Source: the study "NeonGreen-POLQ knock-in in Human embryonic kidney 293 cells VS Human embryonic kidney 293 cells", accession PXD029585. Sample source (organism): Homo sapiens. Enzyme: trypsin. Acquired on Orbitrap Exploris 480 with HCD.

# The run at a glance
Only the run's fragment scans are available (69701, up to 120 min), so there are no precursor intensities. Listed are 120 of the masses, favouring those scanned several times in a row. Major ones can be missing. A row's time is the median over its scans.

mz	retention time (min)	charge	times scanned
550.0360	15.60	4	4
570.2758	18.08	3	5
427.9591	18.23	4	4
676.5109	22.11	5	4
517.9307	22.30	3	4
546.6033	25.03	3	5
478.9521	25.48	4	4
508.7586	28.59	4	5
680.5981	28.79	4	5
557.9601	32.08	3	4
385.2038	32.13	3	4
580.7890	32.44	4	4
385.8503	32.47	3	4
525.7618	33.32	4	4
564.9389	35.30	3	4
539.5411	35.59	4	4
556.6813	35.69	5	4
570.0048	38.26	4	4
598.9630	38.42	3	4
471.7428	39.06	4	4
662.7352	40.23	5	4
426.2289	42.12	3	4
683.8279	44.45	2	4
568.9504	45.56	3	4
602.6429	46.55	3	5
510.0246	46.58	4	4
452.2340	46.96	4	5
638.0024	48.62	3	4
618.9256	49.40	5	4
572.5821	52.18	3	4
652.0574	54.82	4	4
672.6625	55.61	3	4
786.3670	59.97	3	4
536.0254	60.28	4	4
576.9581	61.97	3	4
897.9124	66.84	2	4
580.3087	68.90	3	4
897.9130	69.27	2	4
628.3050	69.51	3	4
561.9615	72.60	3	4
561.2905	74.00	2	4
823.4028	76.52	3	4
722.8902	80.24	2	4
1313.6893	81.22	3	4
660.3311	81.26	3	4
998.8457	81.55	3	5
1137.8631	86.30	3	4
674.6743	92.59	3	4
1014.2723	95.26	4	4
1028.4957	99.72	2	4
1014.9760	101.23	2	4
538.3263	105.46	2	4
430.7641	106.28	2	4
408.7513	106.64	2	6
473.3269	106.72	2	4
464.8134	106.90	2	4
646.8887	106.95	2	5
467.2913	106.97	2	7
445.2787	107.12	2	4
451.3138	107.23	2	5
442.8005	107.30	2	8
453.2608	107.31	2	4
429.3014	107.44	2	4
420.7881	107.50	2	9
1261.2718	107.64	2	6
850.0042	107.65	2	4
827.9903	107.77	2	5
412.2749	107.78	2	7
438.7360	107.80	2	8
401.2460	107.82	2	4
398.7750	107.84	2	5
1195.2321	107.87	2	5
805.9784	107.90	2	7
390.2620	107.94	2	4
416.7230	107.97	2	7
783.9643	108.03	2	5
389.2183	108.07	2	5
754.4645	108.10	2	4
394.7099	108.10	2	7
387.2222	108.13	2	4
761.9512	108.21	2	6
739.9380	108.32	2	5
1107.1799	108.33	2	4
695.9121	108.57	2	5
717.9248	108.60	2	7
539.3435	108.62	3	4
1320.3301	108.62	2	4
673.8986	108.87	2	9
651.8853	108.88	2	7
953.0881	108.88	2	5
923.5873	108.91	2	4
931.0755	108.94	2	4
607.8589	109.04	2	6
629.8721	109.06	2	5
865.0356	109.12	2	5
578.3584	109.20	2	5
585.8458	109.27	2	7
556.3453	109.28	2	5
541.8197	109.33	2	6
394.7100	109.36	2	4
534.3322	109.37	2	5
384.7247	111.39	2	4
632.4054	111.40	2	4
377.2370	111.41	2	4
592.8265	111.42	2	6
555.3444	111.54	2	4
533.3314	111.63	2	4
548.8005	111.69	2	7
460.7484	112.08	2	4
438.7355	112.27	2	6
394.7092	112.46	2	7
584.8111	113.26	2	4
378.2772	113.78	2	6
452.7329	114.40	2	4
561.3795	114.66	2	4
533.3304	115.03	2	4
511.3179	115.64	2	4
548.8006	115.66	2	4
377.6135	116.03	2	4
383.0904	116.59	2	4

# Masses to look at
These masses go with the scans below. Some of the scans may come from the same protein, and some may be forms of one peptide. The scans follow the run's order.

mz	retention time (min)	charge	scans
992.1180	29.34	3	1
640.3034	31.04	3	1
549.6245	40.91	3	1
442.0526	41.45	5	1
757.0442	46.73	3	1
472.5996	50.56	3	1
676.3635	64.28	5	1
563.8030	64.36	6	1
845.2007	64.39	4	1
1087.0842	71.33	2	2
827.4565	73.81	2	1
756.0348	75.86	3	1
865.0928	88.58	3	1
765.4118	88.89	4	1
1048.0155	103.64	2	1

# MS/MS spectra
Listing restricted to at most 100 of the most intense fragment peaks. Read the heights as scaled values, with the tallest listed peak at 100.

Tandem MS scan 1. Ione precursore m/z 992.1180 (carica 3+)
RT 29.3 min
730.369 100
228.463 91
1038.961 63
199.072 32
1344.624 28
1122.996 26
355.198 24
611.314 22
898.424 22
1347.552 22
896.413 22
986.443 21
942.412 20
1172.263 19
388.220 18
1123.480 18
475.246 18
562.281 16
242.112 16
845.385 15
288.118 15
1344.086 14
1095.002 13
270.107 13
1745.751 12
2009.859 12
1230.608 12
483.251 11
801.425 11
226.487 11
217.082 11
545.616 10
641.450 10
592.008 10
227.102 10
Top candidate: [Acetyl]-SSAPEKQQPPHGGGGGGGGGGGAAMDPASSGPSK (fairly high)
From: Forkhead box protein F1 (FOXF1, Q12946)
Annotated peaks: 388.220 = y4 | 475.246 = y5 | 562.281 = y6 | 730.369 = y8 | 845.385 = y9 | 1745.751 = y23 | 1038.961 = y26²⁺ | 896.413 = y31³⁺ | 217.082 = b2 | 288.118 = b3 | 898.424 = b8 | 1122.996 = b26²⁺ | 199.072 = b2-H2O | 270.107 = b3-H2O | 986.443 = prec-NH3³⁺ | 227.102 = int PE | 242.112 = int SGP | 355.198 = int PEK | 483.251 = int PEKQ | 611.314 = int PEKQQ

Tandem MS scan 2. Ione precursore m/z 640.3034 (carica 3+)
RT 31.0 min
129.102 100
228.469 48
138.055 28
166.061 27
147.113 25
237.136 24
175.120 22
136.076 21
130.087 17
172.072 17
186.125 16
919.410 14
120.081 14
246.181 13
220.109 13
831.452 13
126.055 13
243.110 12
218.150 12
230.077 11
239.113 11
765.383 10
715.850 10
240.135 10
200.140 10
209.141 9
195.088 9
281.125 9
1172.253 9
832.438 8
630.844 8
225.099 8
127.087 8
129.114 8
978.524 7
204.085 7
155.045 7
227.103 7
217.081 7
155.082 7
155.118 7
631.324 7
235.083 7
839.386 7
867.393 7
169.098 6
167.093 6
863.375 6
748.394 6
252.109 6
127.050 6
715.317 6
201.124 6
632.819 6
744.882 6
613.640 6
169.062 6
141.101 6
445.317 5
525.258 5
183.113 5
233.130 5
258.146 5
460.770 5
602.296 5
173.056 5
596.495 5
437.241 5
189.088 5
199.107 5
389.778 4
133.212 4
Top candidate: GNAM[Oxidation]VEEGHFAAEDVKAK (high)
From: Spectrin alpha chain, non-erythrocytic 1 (SPTAN1, Q13813)
Annotated peaks: 147.113 = y1 | 218.150 = y2 | 445.317 = y4 | 831.452 = y8 | 978.524 = y9 | 715.850 = y13²⁺ | 765.383 = y14²⁺ | 172.072 = b2 | 243.110 = b3 | 129.102 = y1-H2O | 130.087 = y1-NH3 | 200.140 = y2-H2O | 201.124 = y2-NH3 | 155.045 = b2-NH3 | 225.099 = b3-H2O | 120.081 = imm. F

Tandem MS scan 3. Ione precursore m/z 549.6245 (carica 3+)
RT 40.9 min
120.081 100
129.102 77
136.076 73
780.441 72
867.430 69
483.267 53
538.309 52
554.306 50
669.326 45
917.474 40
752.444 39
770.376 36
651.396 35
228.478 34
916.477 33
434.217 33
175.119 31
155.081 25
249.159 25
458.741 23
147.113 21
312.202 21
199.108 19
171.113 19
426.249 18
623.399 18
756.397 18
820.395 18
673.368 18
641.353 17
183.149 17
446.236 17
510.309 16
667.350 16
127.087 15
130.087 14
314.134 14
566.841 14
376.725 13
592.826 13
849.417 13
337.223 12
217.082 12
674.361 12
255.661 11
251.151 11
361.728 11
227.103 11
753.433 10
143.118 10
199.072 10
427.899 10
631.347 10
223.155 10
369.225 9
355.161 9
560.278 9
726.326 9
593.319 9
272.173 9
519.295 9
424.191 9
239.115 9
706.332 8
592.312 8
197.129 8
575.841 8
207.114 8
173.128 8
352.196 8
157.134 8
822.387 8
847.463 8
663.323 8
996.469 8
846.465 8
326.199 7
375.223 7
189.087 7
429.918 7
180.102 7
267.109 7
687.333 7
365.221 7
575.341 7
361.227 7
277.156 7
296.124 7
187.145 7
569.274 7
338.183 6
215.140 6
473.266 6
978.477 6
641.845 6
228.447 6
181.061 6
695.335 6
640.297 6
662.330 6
Top candidate: GRGPGLLEPTDAGGPPR (high)
From: Scavenger receptor class F member 2 (SCARF2, Q96GP6)
Annotated peaks: 175.119 = y1 | 272.173 = y2 | 369.225 = y3 | 426.249 = y4 | 483.267 = y5 | 554.306 = y6 | 669.326 = y7 | 770.376 = y8 | 867.430 = y9 | 434.217 = y9²⁺ | 996.469 = y10 | 538.309 = b6 | 651.396 = b7 | 326.199 = b7²⁺ | 780.441 = b8 | 352.196 = y3-NH3 | 849.417 = y9-H2O | 978.477 = y10-H2O | 623.399 = a7 | 752.444 = a8 | 296.124 = int PTD-H2O | 314.134 = int PTD

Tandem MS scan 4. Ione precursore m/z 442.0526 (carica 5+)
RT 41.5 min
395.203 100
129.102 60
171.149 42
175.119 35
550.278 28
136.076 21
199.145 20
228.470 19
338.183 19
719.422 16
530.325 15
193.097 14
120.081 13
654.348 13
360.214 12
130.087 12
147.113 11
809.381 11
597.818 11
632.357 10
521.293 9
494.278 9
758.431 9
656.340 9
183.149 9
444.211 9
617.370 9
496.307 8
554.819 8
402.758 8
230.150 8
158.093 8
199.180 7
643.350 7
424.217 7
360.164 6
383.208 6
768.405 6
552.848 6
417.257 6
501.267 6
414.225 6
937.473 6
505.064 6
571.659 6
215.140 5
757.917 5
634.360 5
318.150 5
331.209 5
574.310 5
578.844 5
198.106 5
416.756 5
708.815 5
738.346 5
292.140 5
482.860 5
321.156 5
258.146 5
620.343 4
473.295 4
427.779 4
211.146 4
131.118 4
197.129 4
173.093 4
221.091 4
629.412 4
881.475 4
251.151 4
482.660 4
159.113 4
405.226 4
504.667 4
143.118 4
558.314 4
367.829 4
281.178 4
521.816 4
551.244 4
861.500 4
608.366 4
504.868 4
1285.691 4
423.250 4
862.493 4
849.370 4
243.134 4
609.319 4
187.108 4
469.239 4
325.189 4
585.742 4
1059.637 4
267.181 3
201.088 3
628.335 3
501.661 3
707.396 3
Top candidate: VVTKPGHIINPIKAEDVGYR (high)
From: U3 small nucleolar RNA-associated protein 14 homolog A (UTP14A, Q9BVJ6)
Annotated peaks: 175.119 = y1 | 338.183 = y2 | 395.203 = y3 | 198.106 = y3²⁺ | 494.278 = y4 | 738.346 = y6 | 809.381 = y7 | 937.473 = y8 | 469.239 = y8²⁺ | 574.310 = y10²⁺ | 383.208 = y10³⁺ | 199.145 = b2 | 719.422 = b7 | 360.214 = b7²⁺ | 416.756 = b8²⁺ | 473.295 = b9²⁺ | 1059.637 = b10 | 530.325 = b10²⁺ | 578.844 = b11²⁺ | 571.659 = b16³⁺ | 158.093 = y1-NH3 | 321.156 = y2-NH3 | 881.475 = y16-NH3²⁺ | 171.149 = a2 | 173.093 = int AE-CO | 183.149 = int PI-CO | 193.097 = int GY-CO | 201.088 = int AE | 211.146 = int PI | 221.091 = int GY | 230.150 = int TK | 251.151 = int HI | 292.140 = int PGH | 325.189 = int INP | 405.226 = int PGHI | 444.211 = int KAED | 632.357 = int PGHIIN | 654.348 = int PIKAED | 136.076 = imm. Y

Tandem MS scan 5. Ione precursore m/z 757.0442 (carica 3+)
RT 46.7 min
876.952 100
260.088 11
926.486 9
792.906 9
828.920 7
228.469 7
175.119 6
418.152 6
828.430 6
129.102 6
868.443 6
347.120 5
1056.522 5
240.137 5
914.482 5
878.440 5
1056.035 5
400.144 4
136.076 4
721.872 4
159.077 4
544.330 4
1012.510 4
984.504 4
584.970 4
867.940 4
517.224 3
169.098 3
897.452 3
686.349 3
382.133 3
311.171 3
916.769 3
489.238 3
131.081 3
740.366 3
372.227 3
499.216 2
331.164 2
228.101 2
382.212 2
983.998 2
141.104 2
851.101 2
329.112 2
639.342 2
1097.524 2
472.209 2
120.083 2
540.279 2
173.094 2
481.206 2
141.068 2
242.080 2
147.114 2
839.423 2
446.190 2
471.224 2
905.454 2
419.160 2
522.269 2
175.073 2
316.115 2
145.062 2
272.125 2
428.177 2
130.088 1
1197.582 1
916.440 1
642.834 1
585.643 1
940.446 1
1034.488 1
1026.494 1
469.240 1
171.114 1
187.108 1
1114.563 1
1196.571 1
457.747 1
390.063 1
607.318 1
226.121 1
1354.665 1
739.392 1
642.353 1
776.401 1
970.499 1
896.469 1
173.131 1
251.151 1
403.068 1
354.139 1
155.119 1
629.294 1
Top candidate: ASSGDVPAAAASAVAEPASDVNRR (high)
From: Isoform 2 of Bromodomain-containing protein 1 (BRD1, O95696-2)
Annotated peaks: 175.119 = y1 | 544.330 = y4 | 914.482 = y8 | 457.747 = y8²⁺ | 522.269 = y9²⁺ | 1114.563 = y10 | 607.318 = y11²⁺ | 642.834 = y12²⁺ | 686.349 = y13²⁺ | 721.872 = y14²⁺ | 792.906 = y16²⁺ | 828.430 = y17²⁺ | 876.952 = y18²⁺ | 926.486 = y19²⁺ | 983.998 = y20²⁺ | 1012.510 = y21²⁺ | 1056.035 = y22²⁺ | 159.077 = b2 | 418.152 = b5 | 517.224 = b6 | 896.469 = y8-H2O | 897.452 = y8-NH3 | 1026.494 = y9-NH3 | 1097.524 = y10-NH3 | 1354.665 = y13-NH3 | 867.940 = y18-H2O²⁺ | 868.443 = y18-NH3²⁺ | 141.068 = b2-H2O | 228.101 = b3-H2O | 400.144 = b5-H2O | 499.216 = b6-H2O | 131.081 = a2 | 145.062 = int SG | 169.098 = int PA | 171.114 = int AV | 260.088 = int SGD | 272.125 = int GDV | 311.171 = int PAAA | 347.120 = int SSGD | 469.240 = int PAAAAS | 984.504 = y20²⁺ iso1

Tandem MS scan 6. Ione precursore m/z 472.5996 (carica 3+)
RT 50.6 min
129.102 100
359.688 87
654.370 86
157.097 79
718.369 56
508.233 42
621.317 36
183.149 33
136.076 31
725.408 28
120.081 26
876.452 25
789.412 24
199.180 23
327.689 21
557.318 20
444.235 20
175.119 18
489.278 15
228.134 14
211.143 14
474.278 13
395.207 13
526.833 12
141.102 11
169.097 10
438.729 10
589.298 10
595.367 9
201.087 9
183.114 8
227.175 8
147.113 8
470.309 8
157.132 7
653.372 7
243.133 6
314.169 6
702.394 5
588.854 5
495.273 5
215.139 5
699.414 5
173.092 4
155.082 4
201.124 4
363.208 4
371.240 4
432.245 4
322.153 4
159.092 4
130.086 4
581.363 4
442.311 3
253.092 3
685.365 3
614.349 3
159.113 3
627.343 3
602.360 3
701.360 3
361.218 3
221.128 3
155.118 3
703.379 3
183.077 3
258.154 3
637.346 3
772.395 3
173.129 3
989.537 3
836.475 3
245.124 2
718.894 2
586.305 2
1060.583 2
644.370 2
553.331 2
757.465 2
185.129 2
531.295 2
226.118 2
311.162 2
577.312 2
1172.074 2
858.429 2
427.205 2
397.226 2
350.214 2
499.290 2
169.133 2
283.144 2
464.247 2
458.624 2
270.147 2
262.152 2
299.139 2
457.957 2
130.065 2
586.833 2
Top candidate: LLEAISSLDGKNR (high)
From: U3 small nucleolar RNA-associated protein 14 homolog A (UTP14A, Q9BVJ6)
Annotated peaks: 175.119 = y1 | 474.278 = y4 | 589.298 = y5 | 702.394 = y6 | 789.412 = y7 | 876.452 = y8 | 438.729 = y8²⁺ | 989.537 = y9 | 495.273 = y9²⁺ | 1060.583 = y10 | 227.175 = b2 | 685.365 = y6-NH3 | 772.395 = y7-NH3 | 586.305 = y11-H2O²⁺ | 199.180 = a2

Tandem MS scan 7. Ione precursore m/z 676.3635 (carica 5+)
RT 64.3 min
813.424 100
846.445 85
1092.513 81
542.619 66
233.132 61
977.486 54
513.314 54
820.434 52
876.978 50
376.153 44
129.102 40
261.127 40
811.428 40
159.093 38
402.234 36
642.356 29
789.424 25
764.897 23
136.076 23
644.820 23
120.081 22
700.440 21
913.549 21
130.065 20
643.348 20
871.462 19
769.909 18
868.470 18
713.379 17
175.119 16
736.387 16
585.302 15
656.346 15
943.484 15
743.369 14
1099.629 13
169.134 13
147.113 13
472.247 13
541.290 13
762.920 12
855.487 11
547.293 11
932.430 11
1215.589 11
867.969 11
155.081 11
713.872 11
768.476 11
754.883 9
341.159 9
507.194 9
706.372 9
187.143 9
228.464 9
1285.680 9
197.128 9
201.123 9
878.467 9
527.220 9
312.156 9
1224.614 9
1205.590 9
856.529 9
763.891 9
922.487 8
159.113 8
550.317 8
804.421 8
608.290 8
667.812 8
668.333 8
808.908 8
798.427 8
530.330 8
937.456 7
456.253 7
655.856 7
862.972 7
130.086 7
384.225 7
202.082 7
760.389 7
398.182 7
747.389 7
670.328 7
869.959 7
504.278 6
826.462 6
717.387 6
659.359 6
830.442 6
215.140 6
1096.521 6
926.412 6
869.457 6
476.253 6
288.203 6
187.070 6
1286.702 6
Top candidate: REAVEASKPKDVDLTLPGWGEWGGVGLKPSAK (high)
From: U3 small nucleolar RNA-associated protein 14 homolog A (UTP14A, Q9BVJ6) (or a close relative)
Annotated peaks: 147.113 = y1 | 402.234 = y4 | 530.330 = y5 | 215.140 = y6³⁺ | 700.440 = y7 | 856.529 = y9 | 913.549 = y10 | 1099.629 = y11 | 550.317 = y11²⁺ | 1285.680 = y13 | 643.348 = y13²⁺ | 736.387 = y14²⁺ | 764.897 = y15²⁺ | 813.424 = y16²⁺ | 542.619 = y16³⁺ | 869.959 = y17²⁺ | 456.253 = b4 | 585.302 = b5 | 743.369 = b7 | 871.462 = b8 | 655.856 = b12²⁺ | 713.379 = b13²⁺ | 769.909 = b14²⁺ | 820.434 = b15²⁺ | 547.293 = b15³⁺ | 876.978 = b16²⁺ | 717.387 = b20³⁺ | 760.389 = b21³⁺ | 129.102 = y1-H2O | 130.086 = y1-NH3 | 201.123 = y2-NH3 | 384.225 = y4-H2O | 804.421 = y16-H2O²⁺ | 476.253 = b9-NH3²⁺ | 811.428 = b15-H2O²⁺ | 867.969 = b16-H2O²⁺ | 868.470 = b16-NH3²⁺ | 1224.614 = b22-NH3²⁺ | 155.081 = int PG | 187.070 = int GE | 341.159 = int PGW | 398.182 = int PGWG | 527.220 = int PGWGE | 159.093 = imm. W

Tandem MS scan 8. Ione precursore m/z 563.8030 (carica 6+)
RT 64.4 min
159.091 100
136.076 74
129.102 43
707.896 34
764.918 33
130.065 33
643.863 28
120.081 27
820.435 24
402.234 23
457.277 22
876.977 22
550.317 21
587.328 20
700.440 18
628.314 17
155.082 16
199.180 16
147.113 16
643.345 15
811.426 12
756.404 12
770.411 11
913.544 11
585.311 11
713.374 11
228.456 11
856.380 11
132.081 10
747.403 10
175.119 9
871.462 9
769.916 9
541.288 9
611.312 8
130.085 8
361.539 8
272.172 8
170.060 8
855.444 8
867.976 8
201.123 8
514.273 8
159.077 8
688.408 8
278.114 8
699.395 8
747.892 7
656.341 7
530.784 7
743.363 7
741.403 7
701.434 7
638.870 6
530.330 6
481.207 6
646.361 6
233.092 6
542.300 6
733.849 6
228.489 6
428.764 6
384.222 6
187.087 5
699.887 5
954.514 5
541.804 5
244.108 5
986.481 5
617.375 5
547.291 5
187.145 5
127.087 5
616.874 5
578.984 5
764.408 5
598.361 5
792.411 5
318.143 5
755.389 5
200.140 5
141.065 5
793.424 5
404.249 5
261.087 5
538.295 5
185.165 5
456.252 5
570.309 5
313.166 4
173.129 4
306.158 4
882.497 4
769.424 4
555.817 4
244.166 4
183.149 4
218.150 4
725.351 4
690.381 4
The same neutral mass as scan 7, in a different charge state and at about the same time. Recurring here: that scan's b16²⁺, y1, y4, y5, y7, y10, y11²⁺ and y13²⁺.
Top candidate: REAVEASKPKDVDLTLPGWGEWGGVGLKPSAK (high)
From: U3 small nucleolar RNA-associated protein 14 homolog A (UTP14A, Q9BVJ6) (or a close relative)
Annotated peaks: 147.113 = y1 | 218.150 = y2 | 402.234 = y4 | 530.330 = y5 | 700.440 = y7 | 428.764 = y9²⁺ | 913.544 = y10 | 457.277 = y10²⁺ | 550.317 = y11²⁺ | 643.345 = y13²⁺ | 456.252 = b4 | 585.311 = b5 | 656.341 = b6 | 743.363 = b7 | 871.462 = b8 | 713.374 = b13²⁺ | 769.916 = b14²⁺ | 820.435 = b15²⁺ | 547.291 = b15³⁺ | 876.977 = b16²⁺ | 129.102 = y1-H2O | 130.085 = y1-NH3 | 200.140 = y2-H2O | 201.123 = y2-NH3 | 384.222 = y4-H2O | 541.804 = y11-NH3²⁺ | 725.351 = b7-H2O | 811.426 = b15-H2O²⁺ | 867.976 = b16-H2O²⁺ | 159.091 = imm. W | 770.411 = b14²⁺ iso1

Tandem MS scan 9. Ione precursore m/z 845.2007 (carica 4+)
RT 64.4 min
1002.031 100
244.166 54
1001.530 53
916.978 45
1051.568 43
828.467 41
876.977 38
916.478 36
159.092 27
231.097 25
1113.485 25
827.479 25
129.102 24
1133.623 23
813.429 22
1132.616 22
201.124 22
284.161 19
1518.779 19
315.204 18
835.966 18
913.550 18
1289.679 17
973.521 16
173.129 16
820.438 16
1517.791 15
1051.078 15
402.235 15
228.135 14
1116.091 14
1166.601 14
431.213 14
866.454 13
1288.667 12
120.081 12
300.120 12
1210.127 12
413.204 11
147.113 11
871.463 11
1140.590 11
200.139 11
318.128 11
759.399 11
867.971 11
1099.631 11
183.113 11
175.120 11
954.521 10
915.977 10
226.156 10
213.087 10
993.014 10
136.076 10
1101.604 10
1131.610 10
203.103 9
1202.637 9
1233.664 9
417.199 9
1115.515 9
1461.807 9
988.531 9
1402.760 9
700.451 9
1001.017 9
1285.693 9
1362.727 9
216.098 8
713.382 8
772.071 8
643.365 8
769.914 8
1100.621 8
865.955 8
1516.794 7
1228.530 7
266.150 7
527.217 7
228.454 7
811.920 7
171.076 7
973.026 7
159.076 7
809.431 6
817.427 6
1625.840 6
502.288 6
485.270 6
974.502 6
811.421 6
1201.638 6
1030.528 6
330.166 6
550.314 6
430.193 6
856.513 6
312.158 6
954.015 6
Same neutral mass as scan 8, at another charge and at about the same time. Recurring here: that scan's b8, b14²⁺, b15²⁺, b16²⁺, y1, y4, y10 and y11²⁺.
Top candidate: REAVEASKPKDVDLTLPGWGEWGGVGLKPSAK (fairly high)
From: U3 small nucleolar RNA-associated protein 14 homolog A (UTP14A, Q9BVJ6) (or a close relative)
Annotated peaks: 147.113 = y1 | 402.235 = y4 | 913.550 = y10 | 1099.631 = y11 | 550.314 = y11²⁺ | 1285.693 = y13 | 1625.840 = y16 | 813.429 = y16²⁺ | 871.463 = b8 | 769.914 = b14²⁺ | 820.438 = b15²⁺ | 876.977 = b16²⁺ | 954.015 = b18²⁺ | 129.102 = y1-H2O | 200.139 = y2-H2O | 201.124 = y2-NH3 | 811.421 = b15-H2O²⁺ | 811.920 = b15-NH3²⁺ | 867.971 = b16-H2O²⁺ | 916.978 = b17-NH3²⁺ | 312.158 = int DLT-H2O | 330.166 = int DLT | 159.092 = imm. W | 954.521 = b18²⁺ iso1
Probably mixed in: ISTEVGITNVDLSTVDKDQSIAPK, 3+, precursor 844.11. Ions: 244.166 = y2 | 315.204 = y3 | 431.213 = b4 | 1001.530 = y9 | 1201.638 = y11 | 1288.667 = y12 | 1516.794 = y14

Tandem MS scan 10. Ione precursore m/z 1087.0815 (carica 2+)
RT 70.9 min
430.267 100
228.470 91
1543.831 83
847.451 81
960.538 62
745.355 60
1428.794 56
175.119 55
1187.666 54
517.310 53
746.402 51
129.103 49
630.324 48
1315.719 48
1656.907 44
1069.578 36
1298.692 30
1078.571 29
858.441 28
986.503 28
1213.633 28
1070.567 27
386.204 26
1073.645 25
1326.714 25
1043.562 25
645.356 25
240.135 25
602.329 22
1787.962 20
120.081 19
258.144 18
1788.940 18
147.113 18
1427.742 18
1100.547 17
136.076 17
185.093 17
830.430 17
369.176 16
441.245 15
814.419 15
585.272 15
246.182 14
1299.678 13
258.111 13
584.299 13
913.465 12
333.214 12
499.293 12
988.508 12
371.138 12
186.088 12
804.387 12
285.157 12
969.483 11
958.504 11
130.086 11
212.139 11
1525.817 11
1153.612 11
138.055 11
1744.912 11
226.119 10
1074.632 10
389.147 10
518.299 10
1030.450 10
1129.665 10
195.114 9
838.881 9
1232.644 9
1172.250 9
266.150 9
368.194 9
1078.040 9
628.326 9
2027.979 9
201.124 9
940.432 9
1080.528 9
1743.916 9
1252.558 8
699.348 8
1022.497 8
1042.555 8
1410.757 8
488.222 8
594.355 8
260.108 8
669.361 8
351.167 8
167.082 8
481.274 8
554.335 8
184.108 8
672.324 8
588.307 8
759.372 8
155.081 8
Top candidate: KEQMIDLQNLLTTQSPSVK (high)
From: U3 small nucleolar RNA-associated protein 14 homolog A (UTP14A, Q9BVJ6)
Annotated peaks: 147.113 = y1 | 246.182 = y2 | 333.214 = y3 | 430.267 = y4 | 645.356 = y6 | 746.402 = y7 | 847.451 = y8 | 960.538 = y9 | 1187.666 = y11 | 1315.719 = y12 | 1428.794 = y13 | 1543.831 = y14 | 1656.907 = y15 | 1787.962 = y16 | 958.504 = y17²⁺ | 258.144 = b2 | 386.204 = b3 | 630.324 = b5 | 745.355 = b6 | 858.441 = b7 | 986.503 = b8 | 1100.547 = b9 | 1213.633 = b10 | 1326.714 = b11 | 1427.742 = b12 | 1743.916 = b15 | 129.103 = y1-H2O | 130.086 = y1-NH3 | 499.293 = y5-H2O | 628.326 = y6-NH3 | 830.430 = y8-NH3 | 1298.692 = y12-NH3 | 1525.817 = y14-H2O | 240.135 = b2-H2O | 368.194 = b3-H2O | 369.176 = b3-NH3 | 969.483 = b8-NH3 | 1078.571 = prec-NH3²⁺ | 167.082 = int SP-H2O | 185.093 = int SP | 260.108 = int QM | 371.138 = int EQM-H2O | 389.147 = int EQM | 1744.912 = b15 iso1

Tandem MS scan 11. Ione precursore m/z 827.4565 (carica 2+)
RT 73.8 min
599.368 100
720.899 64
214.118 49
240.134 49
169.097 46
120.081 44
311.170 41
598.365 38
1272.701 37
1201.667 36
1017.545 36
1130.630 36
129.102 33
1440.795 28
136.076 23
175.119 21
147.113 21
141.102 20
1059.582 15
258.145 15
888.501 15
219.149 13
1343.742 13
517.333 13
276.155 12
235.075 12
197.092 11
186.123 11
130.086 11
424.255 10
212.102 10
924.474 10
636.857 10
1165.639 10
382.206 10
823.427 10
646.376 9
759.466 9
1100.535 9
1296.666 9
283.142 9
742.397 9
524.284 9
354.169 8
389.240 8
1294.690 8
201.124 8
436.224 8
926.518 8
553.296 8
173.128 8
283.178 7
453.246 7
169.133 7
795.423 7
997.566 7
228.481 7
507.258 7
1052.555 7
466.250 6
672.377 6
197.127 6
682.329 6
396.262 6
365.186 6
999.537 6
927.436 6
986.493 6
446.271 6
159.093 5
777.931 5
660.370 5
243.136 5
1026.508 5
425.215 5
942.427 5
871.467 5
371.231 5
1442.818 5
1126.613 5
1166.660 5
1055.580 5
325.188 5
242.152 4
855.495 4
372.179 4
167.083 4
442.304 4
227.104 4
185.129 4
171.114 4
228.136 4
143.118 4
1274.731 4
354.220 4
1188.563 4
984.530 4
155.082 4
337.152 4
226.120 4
Top candidate: VNPAAALEELEKIEK (high)
From: U3 small nucleolar RNA-associated protein 14 homolog A (UTP14A, Q9BVJ6)
Annotated peaks: 147.113 = y1 | 276.155 = y2 | 389.240 = y3 | 517.333 = y4 | 646.376 = y5 | 759.466 = y6 | 888.501 = y7 | 1017.545 = y8 | 1130.630 = y9 | 1201.667 = y10 | 1272.701 = y11 | 636.857 = y11²⁺ | 1343.742 = y12 | 672.377 = y12²⁺ | 1440.795 = y13 | 720.899 = y13²⁺ | 214.118 = b2 | 311.170 = b3 | 382.206 = b4 | 453.246 = b5 | 524.284 = b6 | 129.102 = y1-H2O | 130.086 = y1-NH3 | 258.145 = y2-H2O | 371.231 = y3-H2O | 999.537 = y8-H2O | 197.092 = b2-NH3 | 365.186 = b4-NH3 | 436.224 = b5-NH3 | 507.258 = b6-NH3 | 186.123 = a2 | 283.178 = a3 | 141.102 = int PA-CO | 169.097 = int PA | 185.129 = int AL | 212.102 = int NP | 240.134 = int PAA | 243.136 = int LE | 283.142 = int NPA | 372.179 = int LEE | 424.255 = int PAAAL | 553.296 = int PAAALE

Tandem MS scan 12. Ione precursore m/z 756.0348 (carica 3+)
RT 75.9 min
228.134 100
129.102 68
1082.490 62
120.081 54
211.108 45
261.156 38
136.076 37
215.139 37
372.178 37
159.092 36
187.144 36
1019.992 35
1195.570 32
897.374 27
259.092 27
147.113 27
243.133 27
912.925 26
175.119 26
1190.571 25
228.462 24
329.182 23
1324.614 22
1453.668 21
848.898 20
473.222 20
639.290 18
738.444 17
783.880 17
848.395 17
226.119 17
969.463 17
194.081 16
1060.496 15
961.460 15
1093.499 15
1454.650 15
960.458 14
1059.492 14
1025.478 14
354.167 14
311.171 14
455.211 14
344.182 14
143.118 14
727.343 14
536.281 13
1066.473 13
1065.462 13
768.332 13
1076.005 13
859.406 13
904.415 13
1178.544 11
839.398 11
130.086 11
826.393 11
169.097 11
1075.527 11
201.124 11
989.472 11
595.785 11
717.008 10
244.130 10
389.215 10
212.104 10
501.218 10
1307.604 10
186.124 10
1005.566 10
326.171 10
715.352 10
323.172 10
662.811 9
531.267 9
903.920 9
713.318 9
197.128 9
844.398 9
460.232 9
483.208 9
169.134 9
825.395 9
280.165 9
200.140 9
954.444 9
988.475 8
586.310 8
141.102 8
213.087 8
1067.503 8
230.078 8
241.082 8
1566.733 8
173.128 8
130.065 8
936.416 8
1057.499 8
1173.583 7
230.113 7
Top candidate: VQTLEELEELGKEECFQNK (high)
From: U3 small nucleolar RNA-associated protein 14 homolog A (UTP14A, Q9BVJ6)
Annotated peaks: 147.113 = y1 | 261.156 = y2 | 389.215 = y3 | 536.281 = y4 | 639.290 = y5 | 768.332 = y6 | 897.374 = y7 | 1025.478 = y8 | 1082.490 = y9 | 1195.570 = y10 | 1324.614 = y11 | 662.811 = y11²⁺ | 1453.668 = y12 | 727.343 = y12²⁺ | 1566.733 = y13 | 783.880 = y13²⁺ | 848.395 = y14²⁺ | 912.925 = y15²⁺ | 969.463 = y16²⁺ | 1019.992 = y17²⁺ | 228.134 = b2 | 329.182 = b3 | 1060.496 = b18²⁺ | 129.102 = y1-H2O | 130.086 = y1-NH3 | 244.130 = y2-NH3 | 1065.462 = y9-NH3 | 1178.544 = y10-NH3 | 1307.604 = y11-NH3 | 839.398 = y14-H2O²⁺ | 903.920 = y15-H2O²⁺ | 904.415 = y15-NH3²⁺ | 960.458 = y16-H2O²⁺ | 211.108 = b2-NH3 | 311.171 = b3-H2O | 200.140 = a2 | 186.124 = int GK | 187.144 = int TL-CO | 197.128 = int TL-H2O | 212.104 = int QT-H2O | 215.139 = int TL | 230.113 = int QT | 241.082 = int EE-H2O | 243.133 = int LE | 259.092 = int EE | 326.171 = int TLE-H2O | 344.182 = int TLE | 354.167 = int LEE-H2O | 372.178 = int LEE | 473.222 = int TLEE | 501.218 = int EELE | 120.081 = imm. F | 848.898 = y14²⁺ iso1 | 1066.473 = y9-NH3 iso1

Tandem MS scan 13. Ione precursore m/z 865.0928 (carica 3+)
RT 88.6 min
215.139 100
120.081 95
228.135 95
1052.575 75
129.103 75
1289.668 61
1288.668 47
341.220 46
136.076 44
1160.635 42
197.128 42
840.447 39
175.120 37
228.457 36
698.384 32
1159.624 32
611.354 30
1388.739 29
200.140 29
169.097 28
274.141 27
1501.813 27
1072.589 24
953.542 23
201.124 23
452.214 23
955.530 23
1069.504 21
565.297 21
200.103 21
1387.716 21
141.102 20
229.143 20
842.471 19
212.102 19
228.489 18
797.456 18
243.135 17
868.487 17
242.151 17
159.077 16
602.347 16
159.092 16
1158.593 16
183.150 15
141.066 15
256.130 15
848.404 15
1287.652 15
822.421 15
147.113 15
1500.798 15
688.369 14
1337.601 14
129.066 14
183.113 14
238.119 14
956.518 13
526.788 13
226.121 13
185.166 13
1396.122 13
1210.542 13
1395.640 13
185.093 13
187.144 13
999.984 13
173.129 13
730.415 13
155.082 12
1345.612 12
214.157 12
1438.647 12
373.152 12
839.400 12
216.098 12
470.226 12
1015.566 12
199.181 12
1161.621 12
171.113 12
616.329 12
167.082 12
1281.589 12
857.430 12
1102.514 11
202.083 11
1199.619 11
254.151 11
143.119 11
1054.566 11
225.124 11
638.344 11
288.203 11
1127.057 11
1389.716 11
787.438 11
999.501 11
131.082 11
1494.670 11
Top candidate: EFNFPEAGSSSGALFPSAVSPPELR (fairly high)
From: Transient receptor potential cation channel subfamily M member 7 (TRPM7, Q96QT4)
Annotated peaks: 175.120 = y1 | 288.203 = y2 | 611.354 = y5 | 698.384 = y6 | 797.456 = y7 | 868.487 = y8 | 955.530 = y9 | 1052.575 = y10 | 526.788 = y10²⁺ | 373.152 = b3-H2O | 120.081 = imm. F

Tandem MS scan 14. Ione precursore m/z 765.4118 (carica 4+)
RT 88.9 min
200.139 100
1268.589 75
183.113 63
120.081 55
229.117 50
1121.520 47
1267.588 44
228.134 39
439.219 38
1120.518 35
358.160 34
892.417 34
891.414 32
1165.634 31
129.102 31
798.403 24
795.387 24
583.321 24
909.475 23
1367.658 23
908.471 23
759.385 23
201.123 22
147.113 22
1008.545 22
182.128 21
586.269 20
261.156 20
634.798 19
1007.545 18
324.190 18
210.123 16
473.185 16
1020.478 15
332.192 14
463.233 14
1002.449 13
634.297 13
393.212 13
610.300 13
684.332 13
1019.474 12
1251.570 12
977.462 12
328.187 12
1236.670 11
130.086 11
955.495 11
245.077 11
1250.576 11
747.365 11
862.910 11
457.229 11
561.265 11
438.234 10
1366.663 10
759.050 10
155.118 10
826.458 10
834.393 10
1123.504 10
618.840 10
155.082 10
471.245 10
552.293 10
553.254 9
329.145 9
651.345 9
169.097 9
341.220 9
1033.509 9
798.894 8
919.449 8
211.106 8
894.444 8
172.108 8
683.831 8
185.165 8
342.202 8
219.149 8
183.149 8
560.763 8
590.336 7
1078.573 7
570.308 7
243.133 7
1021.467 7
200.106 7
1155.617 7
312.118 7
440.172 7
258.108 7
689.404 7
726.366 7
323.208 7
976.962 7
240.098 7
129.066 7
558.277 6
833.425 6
Top candidate: QAEQLVFPLEKEEPAIAPIEHVLSGWK (fairly high)
From: U3 small nucleolar RNA-associated protein 14 homolog A (UTP14A, Q9BVJ6)
Annotated peaks: 147.113 = y1 | 590.336 = y5 | 689.404 = y6 | 826.458 = y7 | 955.495 = y8 | 1165.634 = y10 | 583.321 = y10²⁺ | 1236.670 = y11 | 618.840 = y11²⁺ | 200.106 = b2 | 329.145 = b3 | 1155.617 = b10 | 909.475 = b25³⁺ | 129.102 = y1-H2O | 130.086 = y1-NH3 | 312.118 = b3-NH3 | 440.172 = b4-NH3 | 553.254 = b5-NH3 | 651.345 = b6-H2O | 798.403 = b7-H2O | 1008.545 = b9-H2O | 172.108 = a2 | 120.081 = imm. F

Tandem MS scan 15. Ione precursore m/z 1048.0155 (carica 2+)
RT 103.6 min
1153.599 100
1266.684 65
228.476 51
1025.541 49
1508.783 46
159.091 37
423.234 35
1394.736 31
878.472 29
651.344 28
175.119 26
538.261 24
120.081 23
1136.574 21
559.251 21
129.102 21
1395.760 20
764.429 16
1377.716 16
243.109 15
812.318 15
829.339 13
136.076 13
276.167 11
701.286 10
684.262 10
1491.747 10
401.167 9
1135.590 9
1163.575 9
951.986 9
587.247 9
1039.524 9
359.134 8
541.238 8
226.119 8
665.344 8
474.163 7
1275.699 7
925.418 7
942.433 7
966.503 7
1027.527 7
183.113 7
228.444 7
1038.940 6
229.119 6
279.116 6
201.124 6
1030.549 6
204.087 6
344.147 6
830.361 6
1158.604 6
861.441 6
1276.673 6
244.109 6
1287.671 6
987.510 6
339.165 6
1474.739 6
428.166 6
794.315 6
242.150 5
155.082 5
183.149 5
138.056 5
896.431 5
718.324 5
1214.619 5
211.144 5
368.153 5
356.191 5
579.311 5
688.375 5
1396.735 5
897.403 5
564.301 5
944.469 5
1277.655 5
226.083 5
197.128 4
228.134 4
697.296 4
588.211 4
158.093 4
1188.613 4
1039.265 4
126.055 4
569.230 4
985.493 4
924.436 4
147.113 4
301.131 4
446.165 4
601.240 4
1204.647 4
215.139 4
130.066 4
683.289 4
Top candidate: LDDGWNQIQFNLLDFTR (high)
From: Cilia- and flagella-associated protein 20 (CFAP20, Q9Y6A4)
Annotated peaks: 175.119 = y1 | 276.167 = y2 | 423.234 = y3 | 538.261 = y4 | 651.344 = y5 | 764.429 = y6 | 878.472 = y7 | 1025.541 = y8 | 1153.599 = y9 | 1266.684 = y10 | 1394.736 = y11 | 1508.783 = y12 | 229.119 = b2 | 344.147 = b3 | 401.167 = b4 | 587.247 = b5 | 701.286 = b6 | 829.339 = b7 | 942.433 = b8 | 158.093 = y1-NH3 | 861.441 = y7-NH3 | 1135.590 = y9-H2O | 1136.574 = y9-NH3 | 1377.716 = y11-NH3 | 1491.747 = y12-NH3 | 569.230 = b5-H2O | 684.262 = b6-NH3 | 812.318 = b7-NH3 | 201.124 = a2 | 559.251 = a5 | 228.134 = int NL | 242.150 = int QI | 243.109 = int NQ | 244.109 = int GW | 301.131 = int WN | 356.191 = int NQI | 359.134 = int DGW | 474.163 = int DDGW | 120.081 = imm. F | 159.091 = imm. W

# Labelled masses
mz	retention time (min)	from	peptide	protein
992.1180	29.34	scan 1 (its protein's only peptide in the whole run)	[Acetyl]-SSAPEKQQPPHGGGGGGGGGGGAAMDPASSGPSK	FOXF1 (rests on one peptide)
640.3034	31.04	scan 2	GNAM[Oxidation]VEEGHFAAEDVKAK	SPTAN1
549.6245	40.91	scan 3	GRGPGLLEPTDAGGPPR	SCARF2
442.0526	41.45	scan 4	VVTKPGHIINPIKAEDVGYR	UTP14A
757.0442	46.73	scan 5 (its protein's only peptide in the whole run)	ASSGDVPAAAASAVAEPASDVNRR	BRD1 (rests on one peptide)
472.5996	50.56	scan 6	LLEAISSLDGKNR	UTP14A
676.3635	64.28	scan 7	REAVEASKPKDVDLTLPGWGEWGGVGLKPSAK	UTP14A (or a close relative)
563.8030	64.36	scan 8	REAVEASKPKDVDLTLPGWGEWGGVGLKPSAK	UTP14A (or a close relative)
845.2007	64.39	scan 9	REAVEASKPKDVDLTLPGWGEWGGVGLKPSAK	UTP14A (or a close relative)
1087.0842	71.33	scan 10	KEQMIDLQNLLTTQSPSVK	UTP14A
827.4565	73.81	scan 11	VNPAAALEELEKIEK	UTP14A
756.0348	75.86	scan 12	VQTLEELEELGKEECFQNK	UTP14A
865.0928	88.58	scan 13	EFNFPEAGSSSGALFPSAVSPPELR	TRPM7
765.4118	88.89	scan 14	QAEQLVFPLEKEEPAIAPIEHVLSGWK	UTP14A
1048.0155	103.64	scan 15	LDDGWNQIQFNLLDFTR	CFAP20

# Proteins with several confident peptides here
- Scans 4, 6, 7, 8, 9, 10, 11, 12 and 14: 7 peptides of U3 small nucleolar RNA-associated protein 14 homolog A (UTP14A, Q9BVJ6). These scans cover residues 46-58, 153-179, 274-288, 508-526, 555-573, 613-644 and 721-740 of its 771 residues. 1 of the peptides could also come from a close relative.